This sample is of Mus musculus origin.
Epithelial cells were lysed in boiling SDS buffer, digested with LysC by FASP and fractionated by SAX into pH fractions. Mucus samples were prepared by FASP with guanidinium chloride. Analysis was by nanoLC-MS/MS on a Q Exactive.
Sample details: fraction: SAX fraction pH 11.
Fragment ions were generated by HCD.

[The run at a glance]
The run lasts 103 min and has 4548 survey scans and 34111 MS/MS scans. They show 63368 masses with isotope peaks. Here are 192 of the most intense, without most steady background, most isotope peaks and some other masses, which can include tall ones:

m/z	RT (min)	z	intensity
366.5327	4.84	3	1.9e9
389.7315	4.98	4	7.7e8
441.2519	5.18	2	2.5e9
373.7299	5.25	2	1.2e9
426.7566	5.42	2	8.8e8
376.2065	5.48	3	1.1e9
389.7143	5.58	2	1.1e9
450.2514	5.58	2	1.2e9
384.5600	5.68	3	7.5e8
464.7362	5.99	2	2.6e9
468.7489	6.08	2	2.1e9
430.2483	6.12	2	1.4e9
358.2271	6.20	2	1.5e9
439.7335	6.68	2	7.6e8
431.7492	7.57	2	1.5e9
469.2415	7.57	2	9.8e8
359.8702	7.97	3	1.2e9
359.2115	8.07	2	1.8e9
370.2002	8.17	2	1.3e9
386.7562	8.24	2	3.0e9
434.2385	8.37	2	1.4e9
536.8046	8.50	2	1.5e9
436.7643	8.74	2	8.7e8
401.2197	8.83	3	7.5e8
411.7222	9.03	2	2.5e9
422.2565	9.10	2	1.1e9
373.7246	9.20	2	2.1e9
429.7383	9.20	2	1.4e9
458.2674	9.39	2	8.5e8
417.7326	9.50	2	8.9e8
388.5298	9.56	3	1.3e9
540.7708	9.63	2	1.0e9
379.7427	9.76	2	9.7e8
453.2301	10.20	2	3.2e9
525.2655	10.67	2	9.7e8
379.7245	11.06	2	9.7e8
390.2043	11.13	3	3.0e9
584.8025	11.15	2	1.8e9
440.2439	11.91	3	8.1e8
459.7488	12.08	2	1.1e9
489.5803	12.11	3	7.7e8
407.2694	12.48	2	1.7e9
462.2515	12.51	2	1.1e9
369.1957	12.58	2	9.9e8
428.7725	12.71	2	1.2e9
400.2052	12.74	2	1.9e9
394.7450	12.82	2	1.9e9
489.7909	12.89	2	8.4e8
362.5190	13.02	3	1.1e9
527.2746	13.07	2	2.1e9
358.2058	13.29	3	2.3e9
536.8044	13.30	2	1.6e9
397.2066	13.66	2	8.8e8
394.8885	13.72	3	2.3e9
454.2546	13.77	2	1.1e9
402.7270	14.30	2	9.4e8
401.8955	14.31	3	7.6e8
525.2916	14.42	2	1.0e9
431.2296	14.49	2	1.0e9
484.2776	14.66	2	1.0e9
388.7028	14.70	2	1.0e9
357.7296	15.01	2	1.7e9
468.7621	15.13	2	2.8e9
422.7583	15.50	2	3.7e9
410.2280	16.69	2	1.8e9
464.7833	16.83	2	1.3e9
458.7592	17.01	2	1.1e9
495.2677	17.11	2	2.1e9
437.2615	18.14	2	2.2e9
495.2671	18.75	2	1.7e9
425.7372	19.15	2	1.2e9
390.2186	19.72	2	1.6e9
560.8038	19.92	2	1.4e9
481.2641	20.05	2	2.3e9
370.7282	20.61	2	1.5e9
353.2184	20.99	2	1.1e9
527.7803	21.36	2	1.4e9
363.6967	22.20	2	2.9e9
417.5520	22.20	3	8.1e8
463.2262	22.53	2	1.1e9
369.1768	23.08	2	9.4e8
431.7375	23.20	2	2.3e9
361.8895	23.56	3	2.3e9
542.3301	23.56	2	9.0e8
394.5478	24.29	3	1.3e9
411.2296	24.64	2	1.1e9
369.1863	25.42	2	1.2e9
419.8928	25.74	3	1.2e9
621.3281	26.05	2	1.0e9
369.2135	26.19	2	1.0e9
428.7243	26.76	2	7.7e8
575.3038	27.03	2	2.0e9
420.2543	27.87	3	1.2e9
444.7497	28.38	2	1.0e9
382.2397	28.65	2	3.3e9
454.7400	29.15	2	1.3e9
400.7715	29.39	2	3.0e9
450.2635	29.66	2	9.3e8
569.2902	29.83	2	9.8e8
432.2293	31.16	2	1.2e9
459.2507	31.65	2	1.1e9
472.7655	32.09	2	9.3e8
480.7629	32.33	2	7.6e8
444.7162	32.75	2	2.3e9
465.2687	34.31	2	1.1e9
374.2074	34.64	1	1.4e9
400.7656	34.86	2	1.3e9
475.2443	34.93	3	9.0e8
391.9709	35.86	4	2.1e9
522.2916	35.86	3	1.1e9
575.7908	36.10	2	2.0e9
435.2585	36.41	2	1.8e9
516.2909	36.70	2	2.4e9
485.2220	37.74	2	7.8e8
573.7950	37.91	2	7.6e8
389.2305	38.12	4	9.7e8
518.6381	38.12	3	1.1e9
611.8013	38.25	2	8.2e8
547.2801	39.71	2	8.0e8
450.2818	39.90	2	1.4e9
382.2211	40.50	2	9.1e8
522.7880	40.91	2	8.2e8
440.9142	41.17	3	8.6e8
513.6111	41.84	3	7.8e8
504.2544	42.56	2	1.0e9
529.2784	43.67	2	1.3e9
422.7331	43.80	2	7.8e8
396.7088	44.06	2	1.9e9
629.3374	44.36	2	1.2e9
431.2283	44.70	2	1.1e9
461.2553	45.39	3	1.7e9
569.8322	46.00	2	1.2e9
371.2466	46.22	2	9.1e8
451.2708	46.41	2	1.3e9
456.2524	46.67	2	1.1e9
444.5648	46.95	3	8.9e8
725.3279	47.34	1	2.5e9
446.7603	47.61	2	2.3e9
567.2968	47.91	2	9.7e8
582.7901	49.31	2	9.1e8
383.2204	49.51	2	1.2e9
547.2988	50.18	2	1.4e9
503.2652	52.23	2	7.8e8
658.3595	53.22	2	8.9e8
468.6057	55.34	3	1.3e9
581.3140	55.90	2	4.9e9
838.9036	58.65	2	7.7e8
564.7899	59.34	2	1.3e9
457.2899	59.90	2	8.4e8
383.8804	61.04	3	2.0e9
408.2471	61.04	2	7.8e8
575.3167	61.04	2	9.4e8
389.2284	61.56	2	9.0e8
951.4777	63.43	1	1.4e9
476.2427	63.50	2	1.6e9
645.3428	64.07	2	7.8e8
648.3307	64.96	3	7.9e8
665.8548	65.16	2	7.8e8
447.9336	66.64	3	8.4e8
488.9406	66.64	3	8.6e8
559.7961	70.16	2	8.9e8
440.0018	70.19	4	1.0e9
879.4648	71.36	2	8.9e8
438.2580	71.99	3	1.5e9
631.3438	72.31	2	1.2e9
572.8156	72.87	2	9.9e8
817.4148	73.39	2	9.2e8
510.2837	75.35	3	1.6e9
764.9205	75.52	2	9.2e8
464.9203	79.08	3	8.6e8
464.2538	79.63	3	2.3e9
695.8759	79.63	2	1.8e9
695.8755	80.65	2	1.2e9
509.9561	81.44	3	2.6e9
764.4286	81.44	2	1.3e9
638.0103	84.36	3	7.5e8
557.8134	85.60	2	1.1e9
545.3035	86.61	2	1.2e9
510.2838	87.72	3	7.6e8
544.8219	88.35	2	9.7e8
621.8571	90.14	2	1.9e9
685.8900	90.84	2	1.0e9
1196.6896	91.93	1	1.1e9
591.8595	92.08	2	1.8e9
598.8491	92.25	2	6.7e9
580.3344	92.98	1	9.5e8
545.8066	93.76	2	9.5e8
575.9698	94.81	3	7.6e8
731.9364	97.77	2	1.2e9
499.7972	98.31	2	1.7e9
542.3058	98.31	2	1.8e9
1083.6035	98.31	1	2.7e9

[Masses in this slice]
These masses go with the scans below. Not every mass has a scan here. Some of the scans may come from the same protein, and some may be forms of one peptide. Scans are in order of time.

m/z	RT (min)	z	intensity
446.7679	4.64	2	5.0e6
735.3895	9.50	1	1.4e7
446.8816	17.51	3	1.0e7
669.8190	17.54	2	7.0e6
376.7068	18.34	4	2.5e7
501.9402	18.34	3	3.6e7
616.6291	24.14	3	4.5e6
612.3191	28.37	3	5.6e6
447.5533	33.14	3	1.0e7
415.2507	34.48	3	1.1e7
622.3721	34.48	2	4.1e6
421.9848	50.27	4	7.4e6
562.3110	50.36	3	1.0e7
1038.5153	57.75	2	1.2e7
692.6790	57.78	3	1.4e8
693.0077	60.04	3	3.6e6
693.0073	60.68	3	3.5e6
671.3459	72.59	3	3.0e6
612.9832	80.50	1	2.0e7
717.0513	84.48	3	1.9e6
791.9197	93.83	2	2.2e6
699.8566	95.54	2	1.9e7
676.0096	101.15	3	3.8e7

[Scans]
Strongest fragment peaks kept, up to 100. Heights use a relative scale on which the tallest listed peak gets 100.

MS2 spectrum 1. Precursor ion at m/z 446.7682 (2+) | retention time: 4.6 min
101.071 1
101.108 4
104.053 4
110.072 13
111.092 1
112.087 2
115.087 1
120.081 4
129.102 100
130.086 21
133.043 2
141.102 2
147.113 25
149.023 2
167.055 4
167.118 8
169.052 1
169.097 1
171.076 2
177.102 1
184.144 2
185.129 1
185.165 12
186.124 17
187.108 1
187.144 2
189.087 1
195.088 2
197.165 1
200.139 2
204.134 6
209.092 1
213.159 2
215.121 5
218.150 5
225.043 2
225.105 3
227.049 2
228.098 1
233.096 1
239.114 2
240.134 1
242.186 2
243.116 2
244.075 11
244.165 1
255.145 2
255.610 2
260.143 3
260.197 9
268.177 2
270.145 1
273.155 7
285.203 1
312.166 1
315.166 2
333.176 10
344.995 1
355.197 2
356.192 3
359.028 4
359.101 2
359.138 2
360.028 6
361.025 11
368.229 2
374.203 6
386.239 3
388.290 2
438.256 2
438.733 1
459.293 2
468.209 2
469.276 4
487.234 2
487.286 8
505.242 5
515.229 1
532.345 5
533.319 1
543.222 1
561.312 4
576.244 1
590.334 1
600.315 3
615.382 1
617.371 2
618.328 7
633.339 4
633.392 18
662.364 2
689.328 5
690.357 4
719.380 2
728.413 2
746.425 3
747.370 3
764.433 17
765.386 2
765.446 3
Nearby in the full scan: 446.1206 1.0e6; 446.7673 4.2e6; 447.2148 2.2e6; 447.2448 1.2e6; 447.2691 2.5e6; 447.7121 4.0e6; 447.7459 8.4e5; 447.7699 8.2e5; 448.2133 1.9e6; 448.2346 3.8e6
Peak annotations: [(147.113, "y1 +K"), (260.197, "y2 +I"), (388.290, "y3 +K"), (532.345, "y5 +SG"), (633.392, "y6 +T"), (764.433, "y7 +M"), (260.143, "b2 +KM"), (505.242, "b5 +TSG"), (633.339, "b6 +K"), (746.425, "b7 +I"), (129.102, "y1-18"), (130.086, "y1-17"), (242.186, "y2-18"), (615.382, "y6-18"), (374.203, "y7-17^2+"), (243.116, "b2-17"), (487.234, "b5-18"), (728.413, "b7-18"), (101.108, "a1"), (438.256, "parent-17^2+"), (255.145, "int SGK-18"), (273.155, "int SGK"), (386.239, "int SGKI"), (104.053, "immonium M")]
ID: KMTSGKIK, probability 99%
Protein: Protein disulfide-isomerase A3 (Pdia3, P27773)

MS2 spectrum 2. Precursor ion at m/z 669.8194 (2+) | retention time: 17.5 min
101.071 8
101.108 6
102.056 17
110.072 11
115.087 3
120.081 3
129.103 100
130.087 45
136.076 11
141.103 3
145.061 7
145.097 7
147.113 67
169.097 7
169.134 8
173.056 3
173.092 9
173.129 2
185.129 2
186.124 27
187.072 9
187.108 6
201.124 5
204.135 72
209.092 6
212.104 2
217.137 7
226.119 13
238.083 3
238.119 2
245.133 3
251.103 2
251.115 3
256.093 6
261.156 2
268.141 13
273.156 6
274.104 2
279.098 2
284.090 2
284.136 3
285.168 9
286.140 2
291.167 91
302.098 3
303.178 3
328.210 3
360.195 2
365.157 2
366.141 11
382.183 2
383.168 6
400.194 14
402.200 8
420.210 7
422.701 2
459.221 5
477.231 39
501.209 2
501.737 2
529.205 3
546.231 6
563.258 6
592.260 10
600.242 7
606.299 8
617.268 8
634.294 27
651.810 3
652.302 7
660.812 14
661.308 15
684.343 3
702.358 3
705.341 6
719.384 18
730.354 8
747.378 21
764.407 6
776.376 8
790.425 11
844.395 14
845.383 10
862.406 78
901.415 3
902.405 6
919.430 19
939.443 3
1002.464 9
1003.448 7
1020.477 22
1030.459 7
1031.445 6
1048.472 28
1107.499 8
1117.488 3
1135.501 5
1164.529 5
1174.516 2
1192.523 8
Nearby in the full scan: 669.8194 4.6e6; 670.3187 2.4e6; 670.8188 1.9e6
Peak annotations: [(147.113, "y1 +K"), (204.135, "y2 +G"), (291.167, "y3 +S"), (420.210, "y4 +E"), (477.231, "y5 +G"), (592.260, "y6 +D"), (705.341, "y7 +L"), (776.376, "y8 +A"), (939.443, "y9 +Y"), (285.168, "b2 +QR"), (400.194, "b3 +D"), (563.258, "b4 +Y"), (634.294, "b5 +A"), (747.378, "b6 +L"), (862.406, "b7 +D"), (919.430, "b8 +G"), (1048.472, "b9 +E"), (1135.501, "b10 +S"), (1192.523, "b11 +G"), (129.103, "y1-18"), (130.087, "y1-17"), (186.124, "y2-18"), (187.108, "y2-17"), (273.156, "y3-18"), (402.200, "y4-18"), (459.221, "y5-18"), (268.141, "b2-17"), (382.183, "b3-18"), (383.168, "b3-17"), (546.231, "b4-17"), (617.268, "b5-17"), (730.354, "b6-17"), (844.395, "b7-18"), (845.383, "b7-17"), (422.701, "b7-18^2+"), (901.415, "b8-18"), (902.405, "b8-17"), (1030.459, "b9-18"), (1031.445, "b9-17"), (1117.488, "b10-18"), (1174.516, "b11-18"), (101.071, "a1"), (606.299, "a5"), (719.384, "a6"), (1020.477, "a9"), (1164.529, "a11"), (660.812, "parent-18^2+"), (661.308, "parent-17^2+"), (145.061, "int SG"), (173.056, "int DG"), (185.129, "int AL"), (187.072, "int GE"), (251.103, "int DY-28"), (256.093, "int GES-18"), (274.104, "int GES"), (279.098, "int DY"), (284.090, "int DGE-18"), (286.140, "int LDG"), (302.098, "int DGE"), (101.108, "immonium K"), (102.056, "immonium E"), (136.076, "immonium Y")]
ID: QRDYALDGESGK, probability 99%
Protein: Signal recognition particle subunit SRP68 (Srp68, Q8BMA6)

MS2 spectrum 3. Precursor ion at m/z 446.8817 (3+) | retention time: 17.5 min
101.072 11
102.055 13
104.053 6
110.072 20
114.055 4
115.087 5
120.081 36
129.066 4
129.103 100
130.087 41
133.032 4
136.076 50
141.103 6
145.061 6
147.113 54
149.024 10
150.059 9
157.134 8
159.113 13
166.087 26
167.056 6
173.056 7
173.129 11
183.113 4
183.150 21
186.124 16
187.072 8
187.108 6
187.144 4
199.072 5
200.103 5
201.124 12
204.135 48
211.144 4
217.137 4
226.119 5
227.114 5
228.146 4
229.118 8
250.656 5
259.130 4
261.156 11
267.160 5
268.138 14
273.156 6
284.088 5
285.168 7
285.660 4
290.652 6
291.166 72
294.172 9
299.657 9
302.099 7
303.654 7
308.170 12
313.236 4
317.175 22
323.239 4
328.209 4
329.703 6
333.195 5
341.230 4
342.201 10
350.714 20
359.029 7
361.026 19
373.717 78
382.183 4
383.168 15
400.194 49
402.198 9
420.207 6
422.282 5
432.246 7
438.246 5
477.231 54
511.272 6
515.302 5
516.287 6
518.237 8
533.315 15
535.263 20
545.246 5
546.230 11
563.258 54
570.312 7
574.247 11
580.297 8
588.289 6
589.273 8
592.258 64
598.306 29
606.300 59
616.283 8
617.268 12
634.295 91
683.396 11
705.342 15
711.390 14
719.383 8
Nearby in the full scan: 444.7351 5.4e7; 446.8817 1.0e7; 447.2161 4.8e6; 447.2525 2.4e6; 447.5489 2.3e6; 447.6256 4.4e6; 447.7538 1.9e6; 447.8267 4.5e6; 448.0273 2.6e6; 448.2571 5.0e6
Same neutral mass as scan 2, at another charge and at about the same time. Shared peaks include scan 2's b5, y1, y2, y3, y4, y5, y6 and y7.
Peak annotations: [(147.113, "y1 +K"), (204.135, "y2 +G"), (291.166, "y3 +S"), (420.207, "y4 +E"), (477.231, "y5 +G"), (592.258, "y6 +D"), (705.342, "y7 +L"), (285.168, "b2 +QR"), (400.194, "b3 +D"), (563.258, "b4 +Y"), (634.295, "b5 +A"), (129.103, "y1-18"), (130.087, "y1-17"), (186.124, "y2-18"), (187.108, "y2-17"), (273.156, "y3-18"), (402.198, "y4-18"), (574.247, "y6-18"), (267.160, "b2-18"), (268.138, "b2-17"), (382.183, "b3-18"), (383.168, "b3-17"), (545.246, "b4-18"), (546.230, "b4-17"), (616.283, "b5-18"), (617.268, "b5-17"), (101.072, "a1"), (535.263, "a4"), (606.300, "a5"), (145.061, "int SG"), (173.056, "int DG"), (187.072, "int GE"), (201.124, "int LD-28"), (229.118, "int LD"), (284.088, "int DGE-18"), (302.099, "int DGE"), (102.055, "immonium E"), (136.076, "immonium Y")]
ID: QRDYALDGESGK, probability 99%
Protein: Signal recognition particle subunit SRP68 (Srp68, Q8BMA6)

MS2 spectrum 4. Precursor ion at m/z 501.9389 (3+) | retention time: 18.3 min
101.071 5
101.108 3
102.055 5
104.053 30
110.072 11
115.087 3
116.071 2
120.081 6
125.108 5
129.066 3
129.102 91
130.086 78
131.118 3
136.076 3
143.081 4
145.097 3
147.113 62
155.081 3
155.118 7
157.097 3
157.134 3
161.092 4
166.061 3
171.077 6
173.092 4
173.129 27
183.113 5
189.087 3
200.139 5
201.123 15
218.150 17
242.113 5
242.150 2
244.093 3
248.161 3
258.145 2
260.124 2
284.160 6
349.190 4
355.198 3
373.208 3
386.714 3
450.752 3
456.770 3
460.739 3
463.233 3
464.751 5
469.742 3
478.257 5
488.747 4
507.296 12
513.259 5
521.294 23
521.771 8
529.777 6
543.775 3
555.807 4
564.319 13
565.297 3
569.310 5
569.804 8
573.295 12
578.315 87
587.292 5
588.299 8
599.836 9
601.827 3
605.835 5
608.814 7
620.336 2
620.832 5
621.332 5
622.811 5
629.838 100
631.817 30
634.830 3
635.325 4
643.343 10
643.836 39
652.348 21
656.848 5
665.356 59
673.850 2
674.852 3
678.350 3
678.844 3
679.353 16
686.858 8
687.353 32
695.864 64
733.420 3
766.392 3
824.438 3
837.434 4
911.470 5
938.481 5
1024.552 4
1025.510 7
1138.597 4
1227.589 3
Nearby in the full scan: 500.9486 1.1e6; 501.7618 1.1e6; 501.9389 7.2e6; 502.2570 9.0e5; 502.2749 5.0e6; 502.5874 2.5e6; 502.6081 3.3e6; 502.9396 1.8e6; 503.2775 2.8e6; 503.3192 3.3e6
Peak annotations: [(147.113, "y1 +K"), (218.150, "y2 +A"), (349.190, "y3 +M"), (463.233, "y4 +N"), (601.827, "y10^2+"), (652.348, "y11^2+ +T"), (695.864, "y12^2+ +S"), (201.123, "b2 +LS"), (373.208, "b4 +TA"), (456.770, "b8^2+"), (521.294, "b9^2+ +E"), (578.315, "b10^2+ +N"), (643.836, "b11^2+ +M"), (679.353, "b12^2+ +A"), (129.102, "y1-18"), (130.086, "y1-17"), (200.139, "y2-18"), (643.343, "y11-18^2+"), (686.858, "y12-18^2+"), (687.353, "y12-17^2+"), (183.113, "b2-18"), (284.160, "b3-18"), (355.198, "b4-18"), (1024.552, "b9-17"), (1138.597, "b10-17"), (569.310, "b10-18^2+"), (569.804, "b10-17^2+"), (634.830, "b11-18^2+"), (635.325, "b11-17^2+"), (173.129, "a2"), (145.097, "int TA-28"), (155.081, "int TA-18"), (161.092, "int ST-28"), (171.077, "int ST-18"), (173.092, "int TA"), (189.087, "int ST"), (242.113, "int STA-18"), (244.093, "int NE"), (260.124, "int STA"), (101.108, "immonium K"), (102.055, "immonium E"), (104.053, "immonium M")]
ID: LSTAIRRNENMAK, probability 99%
Protein: Signal recognition particle subunit SRP68 (Srp68, Q8BMA6)

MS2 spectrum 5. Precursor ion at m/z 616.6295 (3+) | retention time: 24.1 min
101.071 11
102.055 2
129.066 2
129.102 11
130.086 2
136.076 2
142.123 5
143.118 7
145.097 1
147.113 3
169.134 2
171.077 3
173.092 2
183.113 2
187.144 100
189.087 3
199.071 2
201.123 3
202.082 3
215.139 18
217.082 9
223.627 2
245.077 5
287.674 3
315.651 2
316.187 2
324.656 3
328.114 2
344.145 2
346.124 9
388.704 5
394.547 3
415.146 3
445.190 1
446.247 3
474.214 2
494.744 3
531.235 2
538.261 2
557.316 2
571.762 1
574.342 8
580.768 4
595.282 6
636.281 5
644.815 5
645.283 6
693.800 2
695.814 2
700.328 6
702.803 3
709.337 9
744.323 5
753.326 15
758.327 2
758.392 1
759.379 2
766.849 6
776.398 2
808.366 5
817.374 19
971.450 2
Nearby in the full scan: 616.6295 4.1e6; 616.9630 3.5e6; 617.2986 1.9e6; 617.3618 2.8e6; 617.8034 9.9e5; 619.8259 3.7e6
Peak annotations: [(147.113, "y1 +K"), (574.342, "y4 +RRD"), (287.674, "y4^2+"), (776.398, "y6 +SD"), (388.704, "y6^2+"), (494.744, "y8^2+ +PD"), (538.261, "y9^2+ +S"), (595.282, "y10^2+ +N"), (644.815, "y11^2+ +V"), (709.337, "y12^2+ +E"), (766.849, "y13^2+ +D"), (817.374, "y14^2+ +T"), (215.139, "b2 +TL"), (316.187, "b3 +T"), (129.102, "y1-18"), (130.086, "y1-17"), (557.316, "y4-17"), (758.392, "y6-18"), (759.379, "y6-17"), (971.450, "y8-17"), (700.328, "y12-18^2+"), (808.366, "y14-18^2+"), (187.144, "a2"), (189.087, "int TD-28"), (199.071, "int TD-18"), (202.082, "int NS"), (217.082, "int TD"), (245.077, "int DE"), (328.114, "int TDE-18"), (344.145, "int DEV"), (346.124, "int TDE"), (415.146, "int PDSD"), (445.190, "int TDEV"), (102.055, "immonium E")]
ID: TLTDEVNSPDSDRRDK, probability 99%
Protein: SWI/SNF complex subunit SMARCC2 (Smarcc2, Q6PDG5)

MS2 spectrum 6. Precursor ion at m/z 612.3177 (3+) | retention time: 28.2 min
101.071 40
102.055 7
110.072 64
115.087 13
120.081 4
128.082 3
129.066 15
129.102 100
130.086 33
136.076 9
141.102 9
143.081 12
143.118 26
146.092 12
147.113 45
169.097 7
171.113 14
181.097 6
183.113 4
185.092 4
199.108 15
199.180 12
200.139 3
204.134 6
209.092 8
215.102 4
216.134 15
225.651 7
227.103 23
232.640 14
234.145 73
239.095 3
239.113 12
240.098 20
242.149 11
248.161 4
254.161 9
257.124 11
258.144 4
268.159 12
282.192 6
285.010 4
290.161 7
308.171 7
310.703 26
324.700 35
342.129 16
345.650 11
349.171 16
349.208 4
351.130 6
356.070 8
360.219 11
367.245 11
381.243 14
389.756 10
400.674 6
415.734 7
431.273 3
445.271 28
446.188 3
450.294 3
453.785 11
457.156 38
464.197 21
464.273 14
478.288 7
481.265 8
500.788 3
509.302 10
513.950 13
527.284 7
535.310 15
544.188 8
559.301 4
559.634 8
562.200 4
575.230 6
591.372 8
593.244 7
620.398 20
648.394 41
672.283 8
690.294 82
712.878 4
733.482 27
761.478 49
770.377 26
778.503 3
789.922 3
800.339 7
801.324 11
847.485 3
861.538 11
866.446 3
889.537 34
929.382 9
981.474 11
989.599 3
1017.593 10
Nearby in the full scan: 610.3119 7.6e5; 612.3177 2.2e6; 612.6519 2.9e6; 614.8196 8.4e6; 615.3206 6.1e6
Peak annotations: [(147.113, "y1 +K"), (234.145, "y2 +S"), (349.171, "y3 +D"), (464.197, "y4 +D"), (593.244, "y5 +E"), (690.294, "y6 +P"), (345.650, "y6^2+"), (171.113, "b2 +GL"), (308.171, "b3 +H"), (464.273, "b4 +R"), (232.640, "b4^2+"), (535.310, "b5 +A"), (268.159, "b5^2+"), (648.394, "b6 +L"), (324.700, "b6^2+"), (761.478, "b7 +L"), (381.243, "b7^2+"), (889.537, "b8 +Q"), (445.271, "b8^2+"), (1017.593, "b9 +Q"), (509.302, "b9^2+"), (129.102, "y1-18"), (130.086, "y1-17"), (216.134, "y2-18"), (446.188, "y4-18"), (575.230, "y5-18"), (672.283, "y6-18"), (800.339, "y7-18"), (801.324, "y7-17"), (400.674, "y7-18^2+"), (929.382, "y8-17"), (290.161, "b3-18"), (500.788, "b9-17^2+"), (143.118, "a2"), (620.398, "a6"), (733.482, "a7"), (861.538, "a8"), (989.599, "a9"), (199.108, "int PE-28"), (209.092, "int PE-18"), (227.103, "int PE"), (242.149, "int LQ"), (257.124, "int QQ"), (342.129, "int PED"), (457.156, "int PEDD"), (478.288, "int LHRA"), (544.188, "int PEDDS"), (101.071, "immonium Q"), (102.055, "immonium E"), (110.072, "immonium H")]
ID: GLHRALLQQQPEDDSK, probability 99%
Protein: Signal recognition particle subunit SRP68 (Srp68, Q8BMA6)

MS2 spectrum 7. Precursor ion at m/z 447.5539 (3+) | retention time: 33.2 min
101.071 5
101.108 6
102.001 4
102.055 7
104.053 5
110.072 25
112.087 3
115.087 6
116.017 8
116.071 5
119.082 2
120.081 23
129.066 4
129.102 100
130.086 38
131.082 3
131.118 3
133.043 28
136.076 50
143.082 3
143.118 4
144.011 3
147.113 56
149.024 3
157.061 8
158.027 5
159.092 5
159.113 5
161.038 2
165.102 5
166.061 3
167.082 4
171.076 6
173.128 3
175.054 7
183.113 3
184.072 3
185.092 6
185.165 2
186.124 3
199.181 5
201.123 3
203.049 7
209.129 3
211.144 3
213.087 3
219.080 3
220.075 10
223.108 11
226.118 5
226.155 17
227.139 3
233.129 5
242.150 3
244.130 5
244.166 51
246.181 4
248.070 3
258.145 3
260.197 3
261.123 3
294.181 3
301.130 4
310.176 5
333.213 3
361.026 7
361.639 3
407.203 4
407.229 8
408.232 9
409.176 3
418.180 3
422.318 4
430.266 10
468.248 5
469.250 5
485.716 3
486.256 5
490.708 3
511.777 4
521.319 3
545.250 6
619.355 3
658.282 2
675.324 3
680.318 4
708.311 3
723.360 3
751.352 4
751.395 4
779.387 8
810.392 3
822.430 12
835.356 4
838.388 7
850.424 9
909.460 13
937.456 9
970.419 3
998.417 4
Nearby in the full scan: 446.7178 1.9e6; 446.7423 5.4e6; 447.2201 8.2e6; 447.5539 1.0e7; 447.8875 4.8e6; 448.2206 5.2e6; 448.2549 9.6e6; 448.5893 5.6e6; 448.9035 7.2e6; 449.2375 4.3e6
Peak annotations: [(147.113, "y1 +K"), (244.166, "y2 +P"), (511.777, "y8^2+"), (248.070, "b2 +C[Carbamidomethyl]S"), (361.639, "b6^2+"), (835.356, "b7 +L"), (418.180, "b7^2+"), (998.417, "b8 +Y"), (129.102, "y1-18"), (130.086, "y1-17"), (226.155, "y2-18"), (227.139, "y2-17"), (409.176, "b7-18^2+"), (490.708, "b8-18^2+"), (133.043, "a1"), (220.075, "a2"), (970.419, "a8"), (101.108, "immonium K"), (112.087, "immonium R-17"), (136.076, "immonium Y")]
ID: C[Carbamidomethyl]SAC[Carbamidomethyl]SRLYVPK, probability 99%
Protein: Delta-1-pyrroline-5-carboxylate dehydrogenase, mitochondrial (Aldh4a1, Q8CHT0)

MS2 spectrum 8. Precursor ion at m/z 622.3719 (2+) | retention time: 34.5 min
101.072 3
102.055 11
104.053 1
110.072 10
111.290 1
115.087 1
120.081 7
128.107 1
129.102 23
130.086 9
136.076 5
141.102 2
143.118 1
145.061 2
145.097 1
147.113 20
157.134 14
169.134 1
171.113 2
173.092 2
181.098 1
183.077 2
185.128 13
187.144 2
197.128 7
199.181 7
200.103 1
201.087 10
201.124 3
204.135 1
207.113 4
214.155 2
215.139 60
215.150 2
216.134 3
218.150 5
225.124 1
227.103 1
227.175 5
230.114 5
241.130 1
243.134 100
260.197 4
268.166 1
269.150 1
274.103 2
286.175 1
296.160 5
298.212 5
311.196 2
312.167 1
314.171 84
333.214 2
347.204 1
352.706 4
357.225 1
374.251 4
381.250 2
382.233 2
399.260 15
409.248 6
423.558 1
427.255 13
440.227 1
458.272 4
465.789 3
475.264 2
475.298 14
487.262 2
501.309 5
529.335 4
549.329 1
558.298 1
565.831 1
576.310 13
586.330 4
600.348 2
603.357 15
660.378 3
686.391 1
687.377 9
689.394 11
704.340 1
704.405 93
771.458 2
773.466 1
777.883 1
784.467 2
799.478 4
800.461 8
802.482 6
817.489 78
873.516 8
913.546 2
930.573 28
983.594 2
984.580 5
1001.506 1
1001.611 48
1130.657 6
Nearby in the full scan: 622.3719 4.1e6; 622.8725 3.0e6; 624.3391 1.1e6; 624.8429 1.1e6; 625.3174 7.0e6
Peak annotations: [(147.113, "y1 +K"), (218.150, "y2 +A"), (374.251, "y3 +R"), (475.298, "y4 +T"), (603.357, "y5 +Q"), (704.405, "y6 +T"), (352.706, "y6^2+"), (817.489, "y7 +I"), (409.248, "y7^2+"), (930.573, "y8 +L"), (465.789, "y8^2+"), (1001.611, "y9 +A"), (501.309, "y9^2+"), (1130.657, "y10 +E"), (565.831, "y10^2+"), (243.134, "b2 +LE"), (314.171, "b3 +A"), (427.255, "b4 +L"), (129.102, "y1-18"), (130.086, "y1-17"), (201.124, "y2-17"), (357.225, "y3-17"), (458.272, "y4-17"), (586.330, "y5-17"), (686.391, "y6-18"), (687.377, "y6-17"), (799.478, "y7-18"), (800.461, "y7-17"), (913.546, "y8-17"), (983.594, "y9-18"), (984.580, "y9-17"), (225.124, "b2-18"), (296.160, "b3-18"), (215.139, "a2"), (286.175, "a3"), (399.260, "a4"), (157.134, "int AL-28"), (173.092, "int EA-28"), (183.077, "int EA-18"), (185.128, "int AL"), (199.181, "int LI-28"), (201.087, "int EA"), (227.175, "int LI"), (230.114, "int TQ"), (298.212, "int ALI"), (487.262, "int TQTR"), (101.072, "immonium Q"), (102.055, "immonium E")]
ID: LEALITQTRAK, probability 99%
Protein: Signal recognition particle subunit SRP68 (Srp68, Q8BMA6)

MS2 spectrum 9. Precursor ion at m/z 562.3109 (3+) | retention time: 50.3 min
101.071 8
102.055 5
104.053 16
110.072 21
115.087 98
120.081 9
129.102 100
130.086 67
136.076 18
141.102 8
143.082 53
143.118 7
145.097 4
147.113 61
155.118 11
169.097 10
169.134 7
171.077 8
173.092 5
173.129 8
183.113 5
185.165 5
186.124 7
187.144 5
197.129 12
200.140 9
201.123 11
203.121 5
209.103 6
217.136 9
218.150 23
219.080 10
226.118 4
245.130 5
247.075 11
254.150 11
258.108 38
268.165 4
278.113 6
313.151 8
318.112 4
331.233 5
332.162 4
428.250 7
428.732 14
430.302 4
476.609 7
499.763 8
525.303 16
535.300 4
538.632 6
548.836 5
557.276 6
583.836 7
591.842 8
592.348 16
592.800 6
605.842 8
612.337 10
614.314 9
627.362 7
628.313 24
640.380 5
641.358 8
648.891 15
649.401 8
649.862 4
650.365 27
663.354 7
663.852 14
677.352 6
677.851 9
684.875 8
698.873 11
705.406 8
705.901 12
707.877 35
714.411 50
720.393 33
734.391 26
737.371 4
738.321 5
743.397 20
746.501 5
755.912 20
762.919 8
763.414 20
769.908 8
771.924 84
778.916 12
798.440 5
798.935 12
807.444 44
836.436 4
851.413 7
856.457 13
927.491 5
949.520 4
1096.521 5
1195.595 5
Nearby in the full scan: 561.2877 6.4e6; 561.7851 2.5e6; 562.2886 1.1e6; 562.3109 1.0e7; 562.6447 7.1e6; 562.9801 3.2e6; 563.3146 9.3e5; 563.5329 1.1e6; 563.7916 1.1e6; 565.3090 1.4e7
Peak annotations: [(147.113, "y1 +K"), (218.150, "y2 +A"), (331.233, "y3 +L"), (430.302, "y4 +V"), (548.836, "y10^2+"), (592.348, "y11^2+ +S"), (648.891, "y12^2+ +L"), (714.411, "y13^2+ +M"), (476.609, "y13^3+"), (771.924, "y14^2+ +D"), (807.444, "y15^2+ +A"), (538.632, "y15^3+"), (143.082, "b2 +AA"), (258.108, "b3 +D"), (628.313, "b12^2+"), (677.851, "b13^2+ +V"), (734.391, "b14^2+ +L"), (769.908, "b15^2+ +A"), (129.102, "y1-18"), (130.086, "y1-17"), (200.140, "y2-18"), (201.123, "y2-17"), (583.836, "y11-17^2+"), (640.380, "y12-17^2+"), (705.406, "y13-18^2+"), (705.901, "y13-17^2+"), (762.919, "y14-18^2+"), (763.414, "y14-17^2+"), (798.440, "y15-18^2+"), (798.935, "y15-17^2+"), (115.087, "a2"), (217.136, "int ML-28"), (219.080, "int DM-28"), (245.130, "int ML"), (247.075, "int DM"), (318.112, "int ADM"), (332.162, "int MLS"), (102.055, "immonium E"), (104.053, "immonium M")]
ID: AADMLSGPRRAEVLAK, probability 99%
Protein: Delta-1-pyrroline-5-carboxylate dehydrogenase, mitochondrial (Aldh4a1, Q8CHT0)

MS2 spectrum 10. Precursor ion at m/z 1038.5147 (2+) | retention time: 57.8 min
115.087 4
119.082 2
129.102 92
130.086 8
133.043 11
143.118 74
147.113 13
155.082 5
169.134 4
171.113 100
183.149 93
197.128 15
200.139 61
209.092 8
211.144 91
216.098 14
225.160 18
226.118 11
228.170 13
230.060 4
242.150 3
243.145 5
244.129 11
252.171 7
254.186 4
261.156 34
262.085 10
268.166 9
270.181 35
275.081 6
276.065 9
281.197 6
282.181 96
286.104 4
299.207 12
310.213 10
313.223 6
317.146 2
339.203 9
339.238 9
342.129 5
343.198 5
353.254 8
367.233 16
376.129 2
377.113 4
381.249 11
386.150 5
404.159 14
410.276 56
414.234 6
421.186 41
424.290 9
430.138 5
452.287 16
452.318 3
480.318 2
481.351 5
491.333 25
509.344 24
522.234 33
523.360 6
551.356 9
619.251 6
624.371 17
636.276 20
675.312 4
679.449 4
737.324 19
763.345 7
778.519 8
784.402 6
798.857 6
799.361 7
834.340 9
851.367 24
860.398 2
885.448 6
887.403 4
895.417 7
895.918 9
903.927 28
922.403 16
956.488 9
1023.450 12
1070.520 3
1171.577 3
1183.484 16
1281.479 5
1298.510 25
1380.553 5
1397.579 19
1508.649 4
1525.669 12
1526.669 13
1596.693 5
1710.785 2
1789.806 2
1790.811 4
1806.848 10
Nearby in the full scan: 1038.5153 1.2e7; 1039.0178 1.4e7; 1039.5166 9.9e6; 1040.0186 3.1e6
Peak annotations: [(147.113, "y1 +K"), (261.156, "y2 +N"), (421.186, "y3 +C[Carbamidomethyl]"), (522.234, "y4 +T"), (636.276, "y5 +N"), (737.324, "y6 +T"), (851.367, "y7 +N"), (922.403, "y8 +A"), (1023.450, "y9 +T"), (1183.484, "y10 +C[Carbamidomethyl]"), (1298.510, "y11 +D"), (1397.579, "y12 +V"), (1525.669, "y13 +K"), (763.345, "y13^2+"), (798.857, "y14^2+ +A"), (1806.848, "y16 +PL"), (903.927, "y16^2+"), (171.113, "b2 +GI"), (270.181, "b3 +V"), (367.233, "b4 +P"), (480.318, "b5 +L"), (551.356, "b6 +A"), (679.449, "b7 +K"), (778.519, "b8 +V"), (129.102, "y1-18"), (130.086, "y1-17"), (243.145, "y2-18"), (244.129, "y2-17"), (404.159, "y3-17"), (619.251, "y5-17"), (834.340, "y7-17"), (1281.479, "y11-17"), (1380.553, "y12-17"), (1508.649, "y13-17"), (1789.806, "y16-17"), (895.417, "y16-17^2+"), (252.171, "b3-18"), (143.118, "a2"), (339.238, "a4"), (523.360, "a6"), (169.134, "int VP-28"), (183.149, "int PL-28"), (197.128, "int VP"), (200.139, "int AK"), (211.144, "int PL"), (216.098, "int NT"), (228.170, "int KV"), (262.085, "int C[Carbamidomethyl]T"), (275.081, "int C[Carbamidomethyl]N"), (276.065, "int DC[Carbamidomethyl]"), (282.181, "int PLA"), (299.207, "int AKV"), (310.213, "int IVP"), (313.223, "int LAK"), (317.146, "int TNT"), (343.198, "int KVD"), (376.129, "int NTC[Carbamidomethyl]"), (377.113, "int DC[Carbamidomethyl]T"), (381.249, "int VPLA"), (410.276, "int PLAK"), (414.234, "int AKVD"), (509.344, "int PLAKV"), (624.371, "int PLAKVD"), (133.043, "immonium C(cam)"), (799.361, "y14^2+ M+1"), (895.918, "y16-17^2+ M+1"), (1526.669, "y13 M+1"), (1790.811, "y16-17 M+1")]
ID: GIVPLAKVDC[Carbamidomethyl]TANTNTC[Carbamidomethyl]NK, probability 99%
Protein: Protein disulfide-isomerase A3 (Pdia3, P27773)

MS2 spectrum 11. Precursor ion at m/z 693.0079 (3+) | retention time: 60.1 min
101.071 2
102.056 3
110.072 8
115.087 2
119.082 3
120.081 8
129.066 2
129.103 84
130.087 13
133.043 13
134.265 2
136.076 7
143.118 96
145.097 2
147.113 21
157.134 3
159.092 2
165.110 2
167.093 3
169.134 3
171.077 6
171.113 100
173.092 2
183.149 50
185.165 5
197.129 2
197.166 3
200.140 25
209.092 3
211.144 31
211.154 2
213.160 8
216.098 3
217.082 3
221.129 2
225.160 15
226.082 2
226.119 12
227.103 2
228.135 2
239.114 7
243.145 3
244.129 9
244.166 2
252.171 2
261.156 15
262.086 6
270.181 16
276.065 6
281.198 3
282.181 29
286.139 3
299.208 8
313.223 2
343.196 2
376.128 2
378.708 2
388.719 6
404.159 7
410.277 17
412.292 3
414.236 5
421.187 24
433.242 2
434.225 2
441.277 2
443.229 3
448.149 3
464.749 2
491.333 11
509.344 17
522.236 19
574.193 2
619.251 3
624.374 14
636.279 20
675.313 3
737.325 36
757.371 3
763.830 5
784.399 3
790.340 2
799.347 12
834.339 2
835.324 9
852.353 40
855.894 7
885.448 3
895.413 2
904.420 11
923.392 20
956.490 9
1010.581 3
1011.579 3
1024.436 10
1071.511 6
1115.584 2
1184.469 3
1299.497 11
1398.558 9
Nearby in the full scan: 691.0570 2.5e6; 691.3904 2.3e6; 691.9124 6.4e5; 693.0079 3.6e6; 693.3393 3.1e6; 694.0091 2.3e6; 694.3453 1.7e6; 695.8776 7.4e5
Relative to scan 10, the neutral mass is about 0.99 Da heavier. Recurring here: scan 10's b2, b3, y1, y2, y3, y4, y5 and y6. Moved by the same mass: scan 10's y7 to 852.353, y8 to 923.392, y9 to 1024.436, y10 to 1184.469, y11 to 1299.497.
Peak annotations: [(147.113, "y1 +K"), (261.156, "y2 +N"), (421.187, "y3 +C[Carbamidomethyl]"), (522.236, "y4 +T"), (636.279, "y5 +N"), (737.325, "y6 +T"), (852.353, "y7 +N[Deamidated]"), (923.392, "y8 +A"), (1024.436, "y9 +T"), (1184.469, "y10 +C[Carbamidomethyl]"), (1299.497, "y11 +D"), (1398.558, "y12 +V"), (763.830, "y13^2+ +K"), (799.347, "y14^2+ +A"), (855.894, "y15^2+ +L"), (904.420, "y16^2+ +P"), (171.113, "b2 +GI"), (270.181, "b3 +V"), (129.103, "y1-18"), (130.087, "y1-17"), (243.145, "y2-18"), (244.129, "y2-17"), (404.159, "y3-17"), (619.251, "y5-17"), (834.339, "y7-18"), (835.324, "y7-17"), (790.340, "y14-18^2+"), (895.413, "y16-18^2+"), (252.171, "b3-18"), (143.118, "a2"), (145.097, "int TA-28"), (169.134, "int VP-28"), (173.092, "int TA"), (183.149, "int PL-28"), (185.165, "int IV-28"), (197.129, "int VP"), (200.140, "int AK"), (211.144, "int PL"), (213.160, "int IV"), (216.098, "int TN"), (217.082, "int N[Deamidated]T"), (262.086, "int C[Carbamidomethyl]T"), (276.065, "int DC[Carbamidomethyl]"), (282.181, "int PLA"), (299.208, "int AKV"), (313.223, "int LAK"), (343.196, "int KVD"), (376.128, "int NTC[Carbamidomethyl]"), (410.277, "int PLAK"), (412.292, "int LAKV"), (414.236, "int AKVD"), (448.149, "int DC[Carbamidomethyl]TA"), (509.344, "int PLAKV"), (624.374, "int PLAKVD"), (133.043, "immonium C(cam)")]
ID: GIVPLAKVDC[Carbamidomethyl]TAN[Deamidated]TNTC[Carbamidomethyl]NK, probability 99%
Protein: Protein disulfide-isomerase A3 (Pdia3, P27773)

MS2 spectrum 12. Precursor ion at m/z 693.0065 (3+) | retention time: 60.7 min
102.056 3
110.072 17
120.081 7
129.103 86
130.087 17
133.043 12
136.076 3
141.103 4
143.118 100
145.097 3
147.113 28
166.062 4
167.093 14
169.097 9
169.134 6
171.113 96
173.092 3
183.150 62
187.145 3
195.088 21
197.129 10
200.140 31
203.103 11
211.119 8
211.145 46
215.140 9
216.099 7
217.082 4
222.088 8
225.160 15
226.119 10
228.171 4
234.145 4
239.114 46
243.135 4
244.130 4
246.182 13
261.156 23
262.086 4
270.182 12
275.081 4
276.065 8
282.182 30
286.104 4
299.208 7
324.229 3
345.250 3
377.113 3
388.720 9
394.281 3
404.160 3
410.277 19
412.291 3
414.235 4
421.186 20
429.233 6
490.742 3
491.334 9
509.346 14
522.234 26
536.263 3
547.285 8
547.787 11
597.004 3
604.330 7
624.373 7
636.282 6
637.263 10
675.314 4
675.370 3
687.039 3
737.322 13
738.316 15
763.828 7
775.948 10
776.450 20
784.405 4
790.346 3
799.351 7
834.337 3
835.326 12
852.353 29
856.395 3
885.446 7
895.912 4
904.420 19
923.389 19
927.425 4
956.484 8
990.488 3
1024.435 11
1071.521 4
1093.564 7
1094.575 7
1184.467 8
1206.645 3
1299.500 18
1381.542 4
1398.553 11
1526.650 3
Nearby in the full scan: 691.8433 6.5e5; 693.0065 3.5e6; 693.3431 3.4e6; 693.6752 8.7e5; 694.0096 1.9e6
Same precursor as scan 11. A modification may sit on another residue here, which would move the fragments between the two sites. Recurring here: that scan's y8, y9, y10, y11, y12, y13^2+, y14^2+ and y16^2+.
Peak annotations: [(147.113, "y1 +K"), (261.156, "y2 +N"), (421.186, "y3 +C[Carbamidomethyl]"), (522.234, "y4 +T"), (637.263, "y5 +N[Deamidated]"), (738.316, "y6 +T"), (852.353, "y7 +N"), (923.389, "y8 +A"), (1024.435, "y9 +T"), (1184.467, "y10 +C[Carbamidomethyl]"), (1299.500, "y11 +D"), (1398.553, "y12 +V"), (1526.650, "y13 +K"), (763.828, "y13^2+"), (799.351, "y14^2+ +A"), (904.420, "y16^2+ +PL"), (171.113, "b2 +GI"), (270.182, "b3 +V"), (129.103, "y1-18"), (130.087, "y1-17"), (244.130, "y2-17"), (404.160, "y3-17"), (834.337, "y7-18"), (835.326, "y7-17"), (1381.542, "y12-17"), (790.346, "y14-18^2+"), (895.912, "y16-17^2+"), (604.330, "b12-18^2+"), (143.118, "a2"), (145.097, "int TA-28"), (169.134, "int VP-28"), (173.092, "int TA"), (183.150, "int PL-28"), (197.129, "int VP"), (200.140, "int AK"), (211.145, "int PL"), (216.099, "int NT"), (217.082, "int TN[Deamidated]"), (228.171, "int KV"), (262.086, "int C[Carbamidomethyl]T"), (275.081, "int C[Carbamidomethyl]N"), (276.065, "int DC[Carbamidomethyl]"), (282.182, "int PLA"), (299.208, "int AKV"), (377.113, "int DC[Carbamidomethyl]T"), (410.277, "int PLAK"), (412.291, "int LAKV"), (414.235, "int AKVD"), (509.346, "int PLAKV"), (624.373, "int PLAKVD"), (133.043, "immonium C(cam)")]
ID: GIVPLAKVDC[Carbamidomethyl]TANTN[Deamidated]TC[Carbamidomethyl]NK, probability 70% / GIVPLAKVDC[Carbamidomethyl]TAN[Deamidated]TNTC[Carbamidomethyl]NK, probability 25%
The fragments leave the site open.
Protein: Protein disulfide-isomerase A3 (Pdia3, P27773)

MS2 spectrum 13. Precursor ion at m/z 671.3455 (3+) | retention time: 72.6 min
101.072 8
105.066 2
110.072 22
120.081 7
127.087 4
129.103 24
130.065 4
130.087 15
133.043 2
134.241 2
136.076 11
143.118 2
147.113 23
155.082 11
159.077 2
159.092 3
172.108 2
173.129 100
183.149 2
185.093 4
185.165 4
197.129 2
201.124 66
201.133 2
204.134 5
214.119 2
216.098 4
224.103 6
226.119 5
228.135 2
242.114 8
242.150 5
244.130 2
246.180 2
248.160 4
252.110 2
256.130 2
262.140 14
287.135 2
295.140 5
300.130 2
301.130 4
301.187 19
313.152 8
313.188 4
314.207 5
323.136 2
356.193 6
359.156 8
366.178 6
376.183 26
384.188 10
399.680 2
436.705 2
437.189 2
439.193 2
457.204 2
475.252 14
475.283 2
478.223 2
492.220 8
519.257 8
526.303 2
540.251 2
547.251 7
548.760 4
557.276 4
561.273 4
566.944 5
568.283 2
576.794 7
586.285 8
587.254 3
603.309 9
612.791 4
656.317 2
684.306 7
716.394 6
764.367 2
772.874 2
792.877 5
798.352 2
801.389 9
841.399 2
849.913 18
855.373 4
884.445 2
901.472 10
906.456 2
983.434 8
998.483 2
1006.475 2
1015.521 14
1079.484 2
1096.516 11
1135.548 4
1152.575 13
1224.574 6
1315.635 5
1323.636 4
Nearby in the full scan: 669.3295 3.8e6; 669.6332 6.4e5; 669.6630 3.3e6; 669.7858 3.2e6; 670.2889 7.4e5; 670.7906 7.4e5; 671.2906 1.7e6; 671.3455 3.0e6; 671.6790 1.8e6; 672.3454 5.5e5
Peak annotations: [(147.113, "y1 +K"), (262.140, "y2 +D"), (376.183, "y3 +N"), (475.252, "y4 +V"), (603.309, "y5 +Q"), (716.394, "y6 +I"), (901.472, "y8 +GQ"), (1015.521, "y9 +N"), (1152.575, "y10 +H"), (576.794, "y10^2+"), (1315.635, "y11 +Y"), (772.874, "y14^2+ +SAA"), (801.389, "y15^2+ +G"), (849.913, "y16^2+ +P"), (566.944, "y16^3+"), (906.456, "y17^2+ +I"), (201.124, "b2 +SI"), (314.207, "b3 +I"), (129.103, "y1-18"), (130.087, "y1-17"), (244.130, "y2-18"), (359.156, "y3-17"), (586.285, "y5-17"), (884.445, "y8-17"), (998.483, "y9-17"), (1135.548, "y10-17"), (568.283, "y10-17^2+"), (764.367, "y14-17^2+"), (792.877, "y15-17^2+"), (841.399, "y16-17^2+"), (173.129, "a2"), (127.087, "int PG-28"), (155.082, "int PG"), (159.077, "int SA"), (214.119, "int VN"), (216.098, "int GSA"), (224.103, "int PGS-18"), (228.135, "int QV"), (242.114, "int PGS"), (242.150, "int QI"), (252.110, "int HN"), (287.135, "int GSAA"), (300.130, "int NGQ"), (301.130, "int YH"), (313.152, "int PGSA"), (384.188, "int PGSAA"), (437.189, "int HNGQ"), (457.204, "int QVND"), (547.251, "int PGSAAY"), (101.072, "immonium Q"), (110.072, "immonium H"), (136.076, "immonium Y")]
ID: SIIPGSAAYHNGQIQVNDK, probability 99%
Protein: InaD-like protein (Patj, Q63ZW7)

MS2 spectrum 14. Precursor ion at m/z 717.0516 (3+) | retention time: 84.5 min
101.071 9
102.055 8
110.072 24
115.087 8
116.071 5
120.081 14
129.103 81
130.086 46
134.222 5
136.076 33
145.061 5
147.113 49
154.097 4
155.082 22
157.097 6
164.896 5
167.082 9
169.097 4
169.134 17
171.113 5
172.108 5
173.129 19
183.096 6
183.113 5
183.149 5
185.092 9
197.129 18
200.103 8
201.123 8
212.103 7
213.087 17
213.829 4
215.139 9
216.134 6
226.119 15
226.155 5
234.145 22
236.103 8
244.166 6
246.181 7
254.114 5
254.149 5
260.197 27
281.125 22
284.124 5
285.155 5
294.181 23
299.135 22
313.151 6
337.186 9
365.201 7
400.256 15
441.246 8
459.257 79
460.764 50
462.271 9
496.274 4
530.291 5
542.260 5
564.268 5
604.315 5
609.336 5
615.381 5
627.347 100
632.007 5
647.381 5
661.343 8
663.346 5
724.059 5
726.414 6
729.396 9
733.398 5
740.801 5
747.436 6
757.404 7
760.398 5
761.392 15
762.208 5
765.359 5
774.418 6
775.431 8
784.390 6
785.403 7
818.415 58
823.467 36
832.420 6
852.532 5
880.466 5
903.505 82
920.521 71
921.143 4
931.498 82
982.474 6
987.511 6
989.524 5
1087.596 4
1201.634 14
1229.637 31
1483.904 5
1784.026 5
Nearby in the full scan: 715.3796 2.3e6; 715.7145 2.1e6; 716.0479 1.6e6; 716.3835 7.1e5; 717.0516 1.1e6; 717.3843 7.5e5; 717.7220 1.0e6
Peak annotations: [(147.113, "y1 +K"), (234.145, "y2 +S"), (459.257, "y4 +PQ"), (530.291, "y5 +A"), (627.347, "y6 +P"), (726.414, "y7 +V"), (823.467, "y8 +P"), (920.521, "y9 +P"), (460.764, "y9^2+"), (761.392, "b7"), (818.415, "b8 +G"), (931.498, "b9 +L"), (1229.637, "b12 +PSN"), (129.103, "y1-18"), (130.086, "y1-17"), (216.134, "y2-18"), (441.246, "y4-18"), (609.336, "y6-18"), (733.398, "a7"), (903.505, "a9"), (1201.634, "a12"), (157.097, "int PS-28"), (167.082, "int PS-18"), (169.097, "int PA"), (169.134, "int PV-28"), (171.113, "int LG"), (173.129, "int SL-28"), (183.113, "int SL-18"), (185.092, "int PS"), (197.129, "int PV"), (201.123, "int SL"), (212.103, "int NP"), (226.119, "int PQ"), (281.125, "int PSN-18"), (294.181, "int PPV"), (299.135, "int PSN"), (313.151, "int PQS"), (462.271, "int PPVPA"), (101.071, "immonium Q"), (102.055, "immonium E"), (120.081, "immonium F")]
ID: AFRSLGEGLPSNPPVPAPQSK, probability 99%
Protein: SH3 domain-containing protein 19 (Sh3d19, Q91X43)

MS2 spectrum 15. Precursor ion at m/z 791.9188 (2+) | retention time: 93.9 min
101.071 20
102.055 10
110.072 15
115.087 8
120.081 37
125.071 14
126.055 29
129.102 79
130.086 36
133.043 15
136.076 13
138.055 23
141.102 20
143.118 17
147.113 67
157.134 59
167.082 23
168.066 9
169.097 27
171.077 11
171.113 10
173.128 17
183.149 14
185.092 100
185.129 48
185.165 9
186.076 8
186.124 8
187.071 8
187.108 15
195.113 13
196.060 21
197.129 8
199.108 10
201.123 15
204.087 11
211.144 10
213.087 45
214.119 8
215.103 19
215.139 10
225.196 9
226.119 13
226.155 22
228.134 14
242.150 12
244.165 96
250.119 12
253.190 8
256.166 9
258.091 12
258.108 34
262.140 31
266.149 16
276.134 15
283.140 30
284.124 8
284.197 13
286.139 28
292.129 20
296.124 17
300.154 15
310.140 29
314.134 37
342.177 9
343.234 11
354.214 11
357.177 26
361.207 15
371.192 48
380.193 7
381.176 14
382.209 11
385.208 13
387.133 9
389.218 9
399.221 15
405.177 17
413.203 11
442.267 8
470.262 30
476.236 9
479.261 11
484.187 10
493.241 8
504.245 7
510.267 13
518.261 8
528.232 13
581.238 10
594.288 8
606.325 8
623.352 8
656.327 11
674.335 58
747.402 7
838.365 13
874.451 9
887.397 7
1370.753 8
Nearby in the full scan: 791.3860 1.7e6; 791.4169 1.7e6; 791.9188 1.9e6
Peak annotations: nothing assigned
ID: none found

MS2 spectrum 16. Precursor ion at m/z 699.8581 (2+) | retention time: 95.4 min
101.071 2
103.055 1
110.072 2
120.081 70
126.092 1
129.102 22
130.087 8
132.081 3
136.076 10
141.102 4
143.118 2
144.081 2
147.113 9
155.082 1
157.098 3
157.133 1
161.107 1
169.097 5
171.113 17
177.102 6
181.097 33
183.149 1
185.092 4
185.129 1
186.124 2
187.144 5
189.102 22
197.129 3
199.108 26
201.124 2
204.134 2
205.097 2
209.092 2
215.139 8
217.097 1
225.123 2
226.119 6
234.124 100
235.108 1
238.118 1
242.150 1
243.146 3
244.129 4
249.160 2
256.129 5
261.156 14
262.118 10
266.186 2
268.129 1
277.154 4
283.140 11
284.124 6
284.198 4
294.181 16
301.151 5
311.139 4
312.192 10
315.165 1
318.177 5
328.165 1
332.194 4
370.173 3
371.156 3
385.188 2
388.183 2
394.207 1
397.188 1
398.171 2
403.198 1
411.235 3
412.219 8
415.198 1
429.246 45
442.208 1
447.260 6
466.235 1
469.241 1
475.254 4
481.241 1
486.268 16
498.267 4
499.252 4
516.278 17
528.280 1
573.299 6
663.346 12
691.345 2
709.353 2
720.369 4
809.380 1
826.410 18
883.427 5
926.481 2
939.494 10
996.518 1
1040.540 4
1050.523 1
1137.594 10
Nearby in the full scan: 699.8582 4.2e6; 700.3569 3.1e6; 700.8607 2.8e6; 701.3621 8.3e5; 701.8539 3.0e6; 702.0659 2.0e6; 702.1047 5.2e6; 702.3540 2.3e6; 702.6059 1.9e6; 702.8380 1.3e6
Peak annotations: [(147.113, "y1 +K"), (261.156, "y2 +N"), (332.194, "y3 +A"), (429.246, "y4 +P"), (516.278, "y5 +S"), (663.346, "y6 +F"), (826.410, "y7 +Y"), (939.494, "y8 +I"), (1040.540, "y9 +T"), (1137.594, "y10 +P"), (262.118, "b2 +[Carbamidomethyl]-GF"), (573.299, "b5 +PTI"), (883.427, "b7 +YF"), (129.102, "y1-18"), (130.087, "y1-17"), (243.146, "y2-18"), (244.129, "y2-17"), (315.165, "y3-17"), (411.235, "y4-18"), (412.219, "y4-17"), (498.267, "y5-18"), (499.252, "y5-17"), (809.380, "y7-17"), (442.208, "b4-18"), (234.124, "a2"), (691.345, "parent-17^2+"), (141.102, "int PA-28"), (157.098, "int SP-28"), (169.097, "int PA"), (171.113, "int PT-28"), (181.097, "int PT-18"), (185.092, "int SP"), (187.144, "int TI-28"), (197.129, "int TI-18"), (199.108, "int PT"), (215.139, "int TI"), (217.097, "int FS-18"), (235.108, "int FS"), (238.118, "int SPA-18"), (249.160, "int IY-28"), (256.129, "int SPA"), (277.154, "int IY"), (283.140, "int PAN"), (294.181, "int PTI-18"), (311.139, "int YF"), (312.192, "int PTI"), (370.173, "int SPAN"), (398.171, "int YFS"), (403.198, "int FSPA"), (475.254, "int PTIY"), (709.353, "int PTIYFS"), (120.081, "immonium F"), (136.076, "immonium Y")]
ID: [Carbamidomethyl]-GFPTIYFSPANK, probability 75%
Protein: Protein disulfide-isomerase A3 (Pdia3, P27773), if the peptide is right

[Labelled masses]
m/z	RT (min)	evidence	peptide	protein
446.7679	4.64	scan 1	KMTSGKIK	Pdia3
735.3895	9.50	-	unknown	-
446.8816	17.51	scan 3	QRDYALDGESGK	Srp68
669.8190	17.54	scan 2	QRDYALDGESGK	Srp68
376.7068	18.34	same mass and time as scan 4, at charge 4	LSTAIRRNENMAK	Srp68
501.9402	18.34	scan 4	LSTAIRRNENMAK	Srp68
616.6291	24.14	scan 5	TLTDEVNSPDSDRRDK	Smarcc2
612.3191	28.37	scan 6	GLHRALLQQQPEDDSK	Srp68
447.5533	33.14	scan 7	C[Carbamidomethyl]SAC[Carbamidomethyl]SRLYVPK	Aldh4a1
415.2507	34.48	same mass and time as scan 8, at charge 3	LEALITQTRAK	Srp68
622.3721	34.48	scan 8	LEALITQTRAK	Srp68
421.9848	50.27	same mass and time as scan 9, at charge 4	AADMLSGPRRAEVLAK	Aldh4a1
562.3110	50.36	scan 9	AADMLSGPRRAEVLAK	Aldh4a1
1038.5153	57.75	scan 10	GIVPLAKVDC[Carbamidomethyl]TANTNTC[Carbamidomethyl]NK	Pdia3
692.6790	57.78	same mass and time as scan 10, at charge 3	GIVPLAKVDC[Carbamidomethyl]TANTNTC[Carbamidomethyl]NK	Pdia3
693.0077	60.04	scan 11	GIVPLAKVDC[Carbamidomethyl]TAN[Deamidated]TNTC[Carbamidomethyl]NK	Pdia3
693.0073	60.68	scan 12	GIVPLAKVDC[Carbamidomethyl]TANTN[Deamidated]TC[Carbamidomethyl]NK (site uncertain)	Pdia3
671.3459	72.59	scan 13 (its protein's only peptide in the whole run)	SIIPGSAAYHNGQIQVNDK	Patj (rests on one peptide)
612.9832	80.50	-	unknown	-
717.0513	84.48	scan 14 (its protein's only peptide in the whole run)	AFRSLGEGLPSNPPVPAPQSK	Sh3d19 (rests on one peptide)
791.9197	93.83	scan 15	unknown	-
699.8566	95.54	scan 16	[Carbamidomethyl]-GFPTIYFSPANK (uncertain)	Pdia3, if the peptide is right
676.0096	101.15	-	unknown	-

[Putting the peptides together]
- Scans 1, 10, 11 and 12: 2 peptides of Protein disulfide-isomerase A3 (Pdia3, P27773). These scans cover residues 76-94 and 226-233 of its 505 residues. Scan 16 may belong here too.
- Scans 2, 3, 4, 6 and 8: 4 peptides of Signal recognition particle subunit SRP68 (Srp68, Q8BMA6). These scans cover residues 277-287, 360-371 and 387-415 of its 625 residues.
- Scans 7 and 9: 2 peptides of Delta-1-pyrroline-5-carboxylate dehydrogenase, mitochondrial (Aldh4a1, Q8CHT0). These scans cover residues 130-145 and 347-357 of its 562 residues.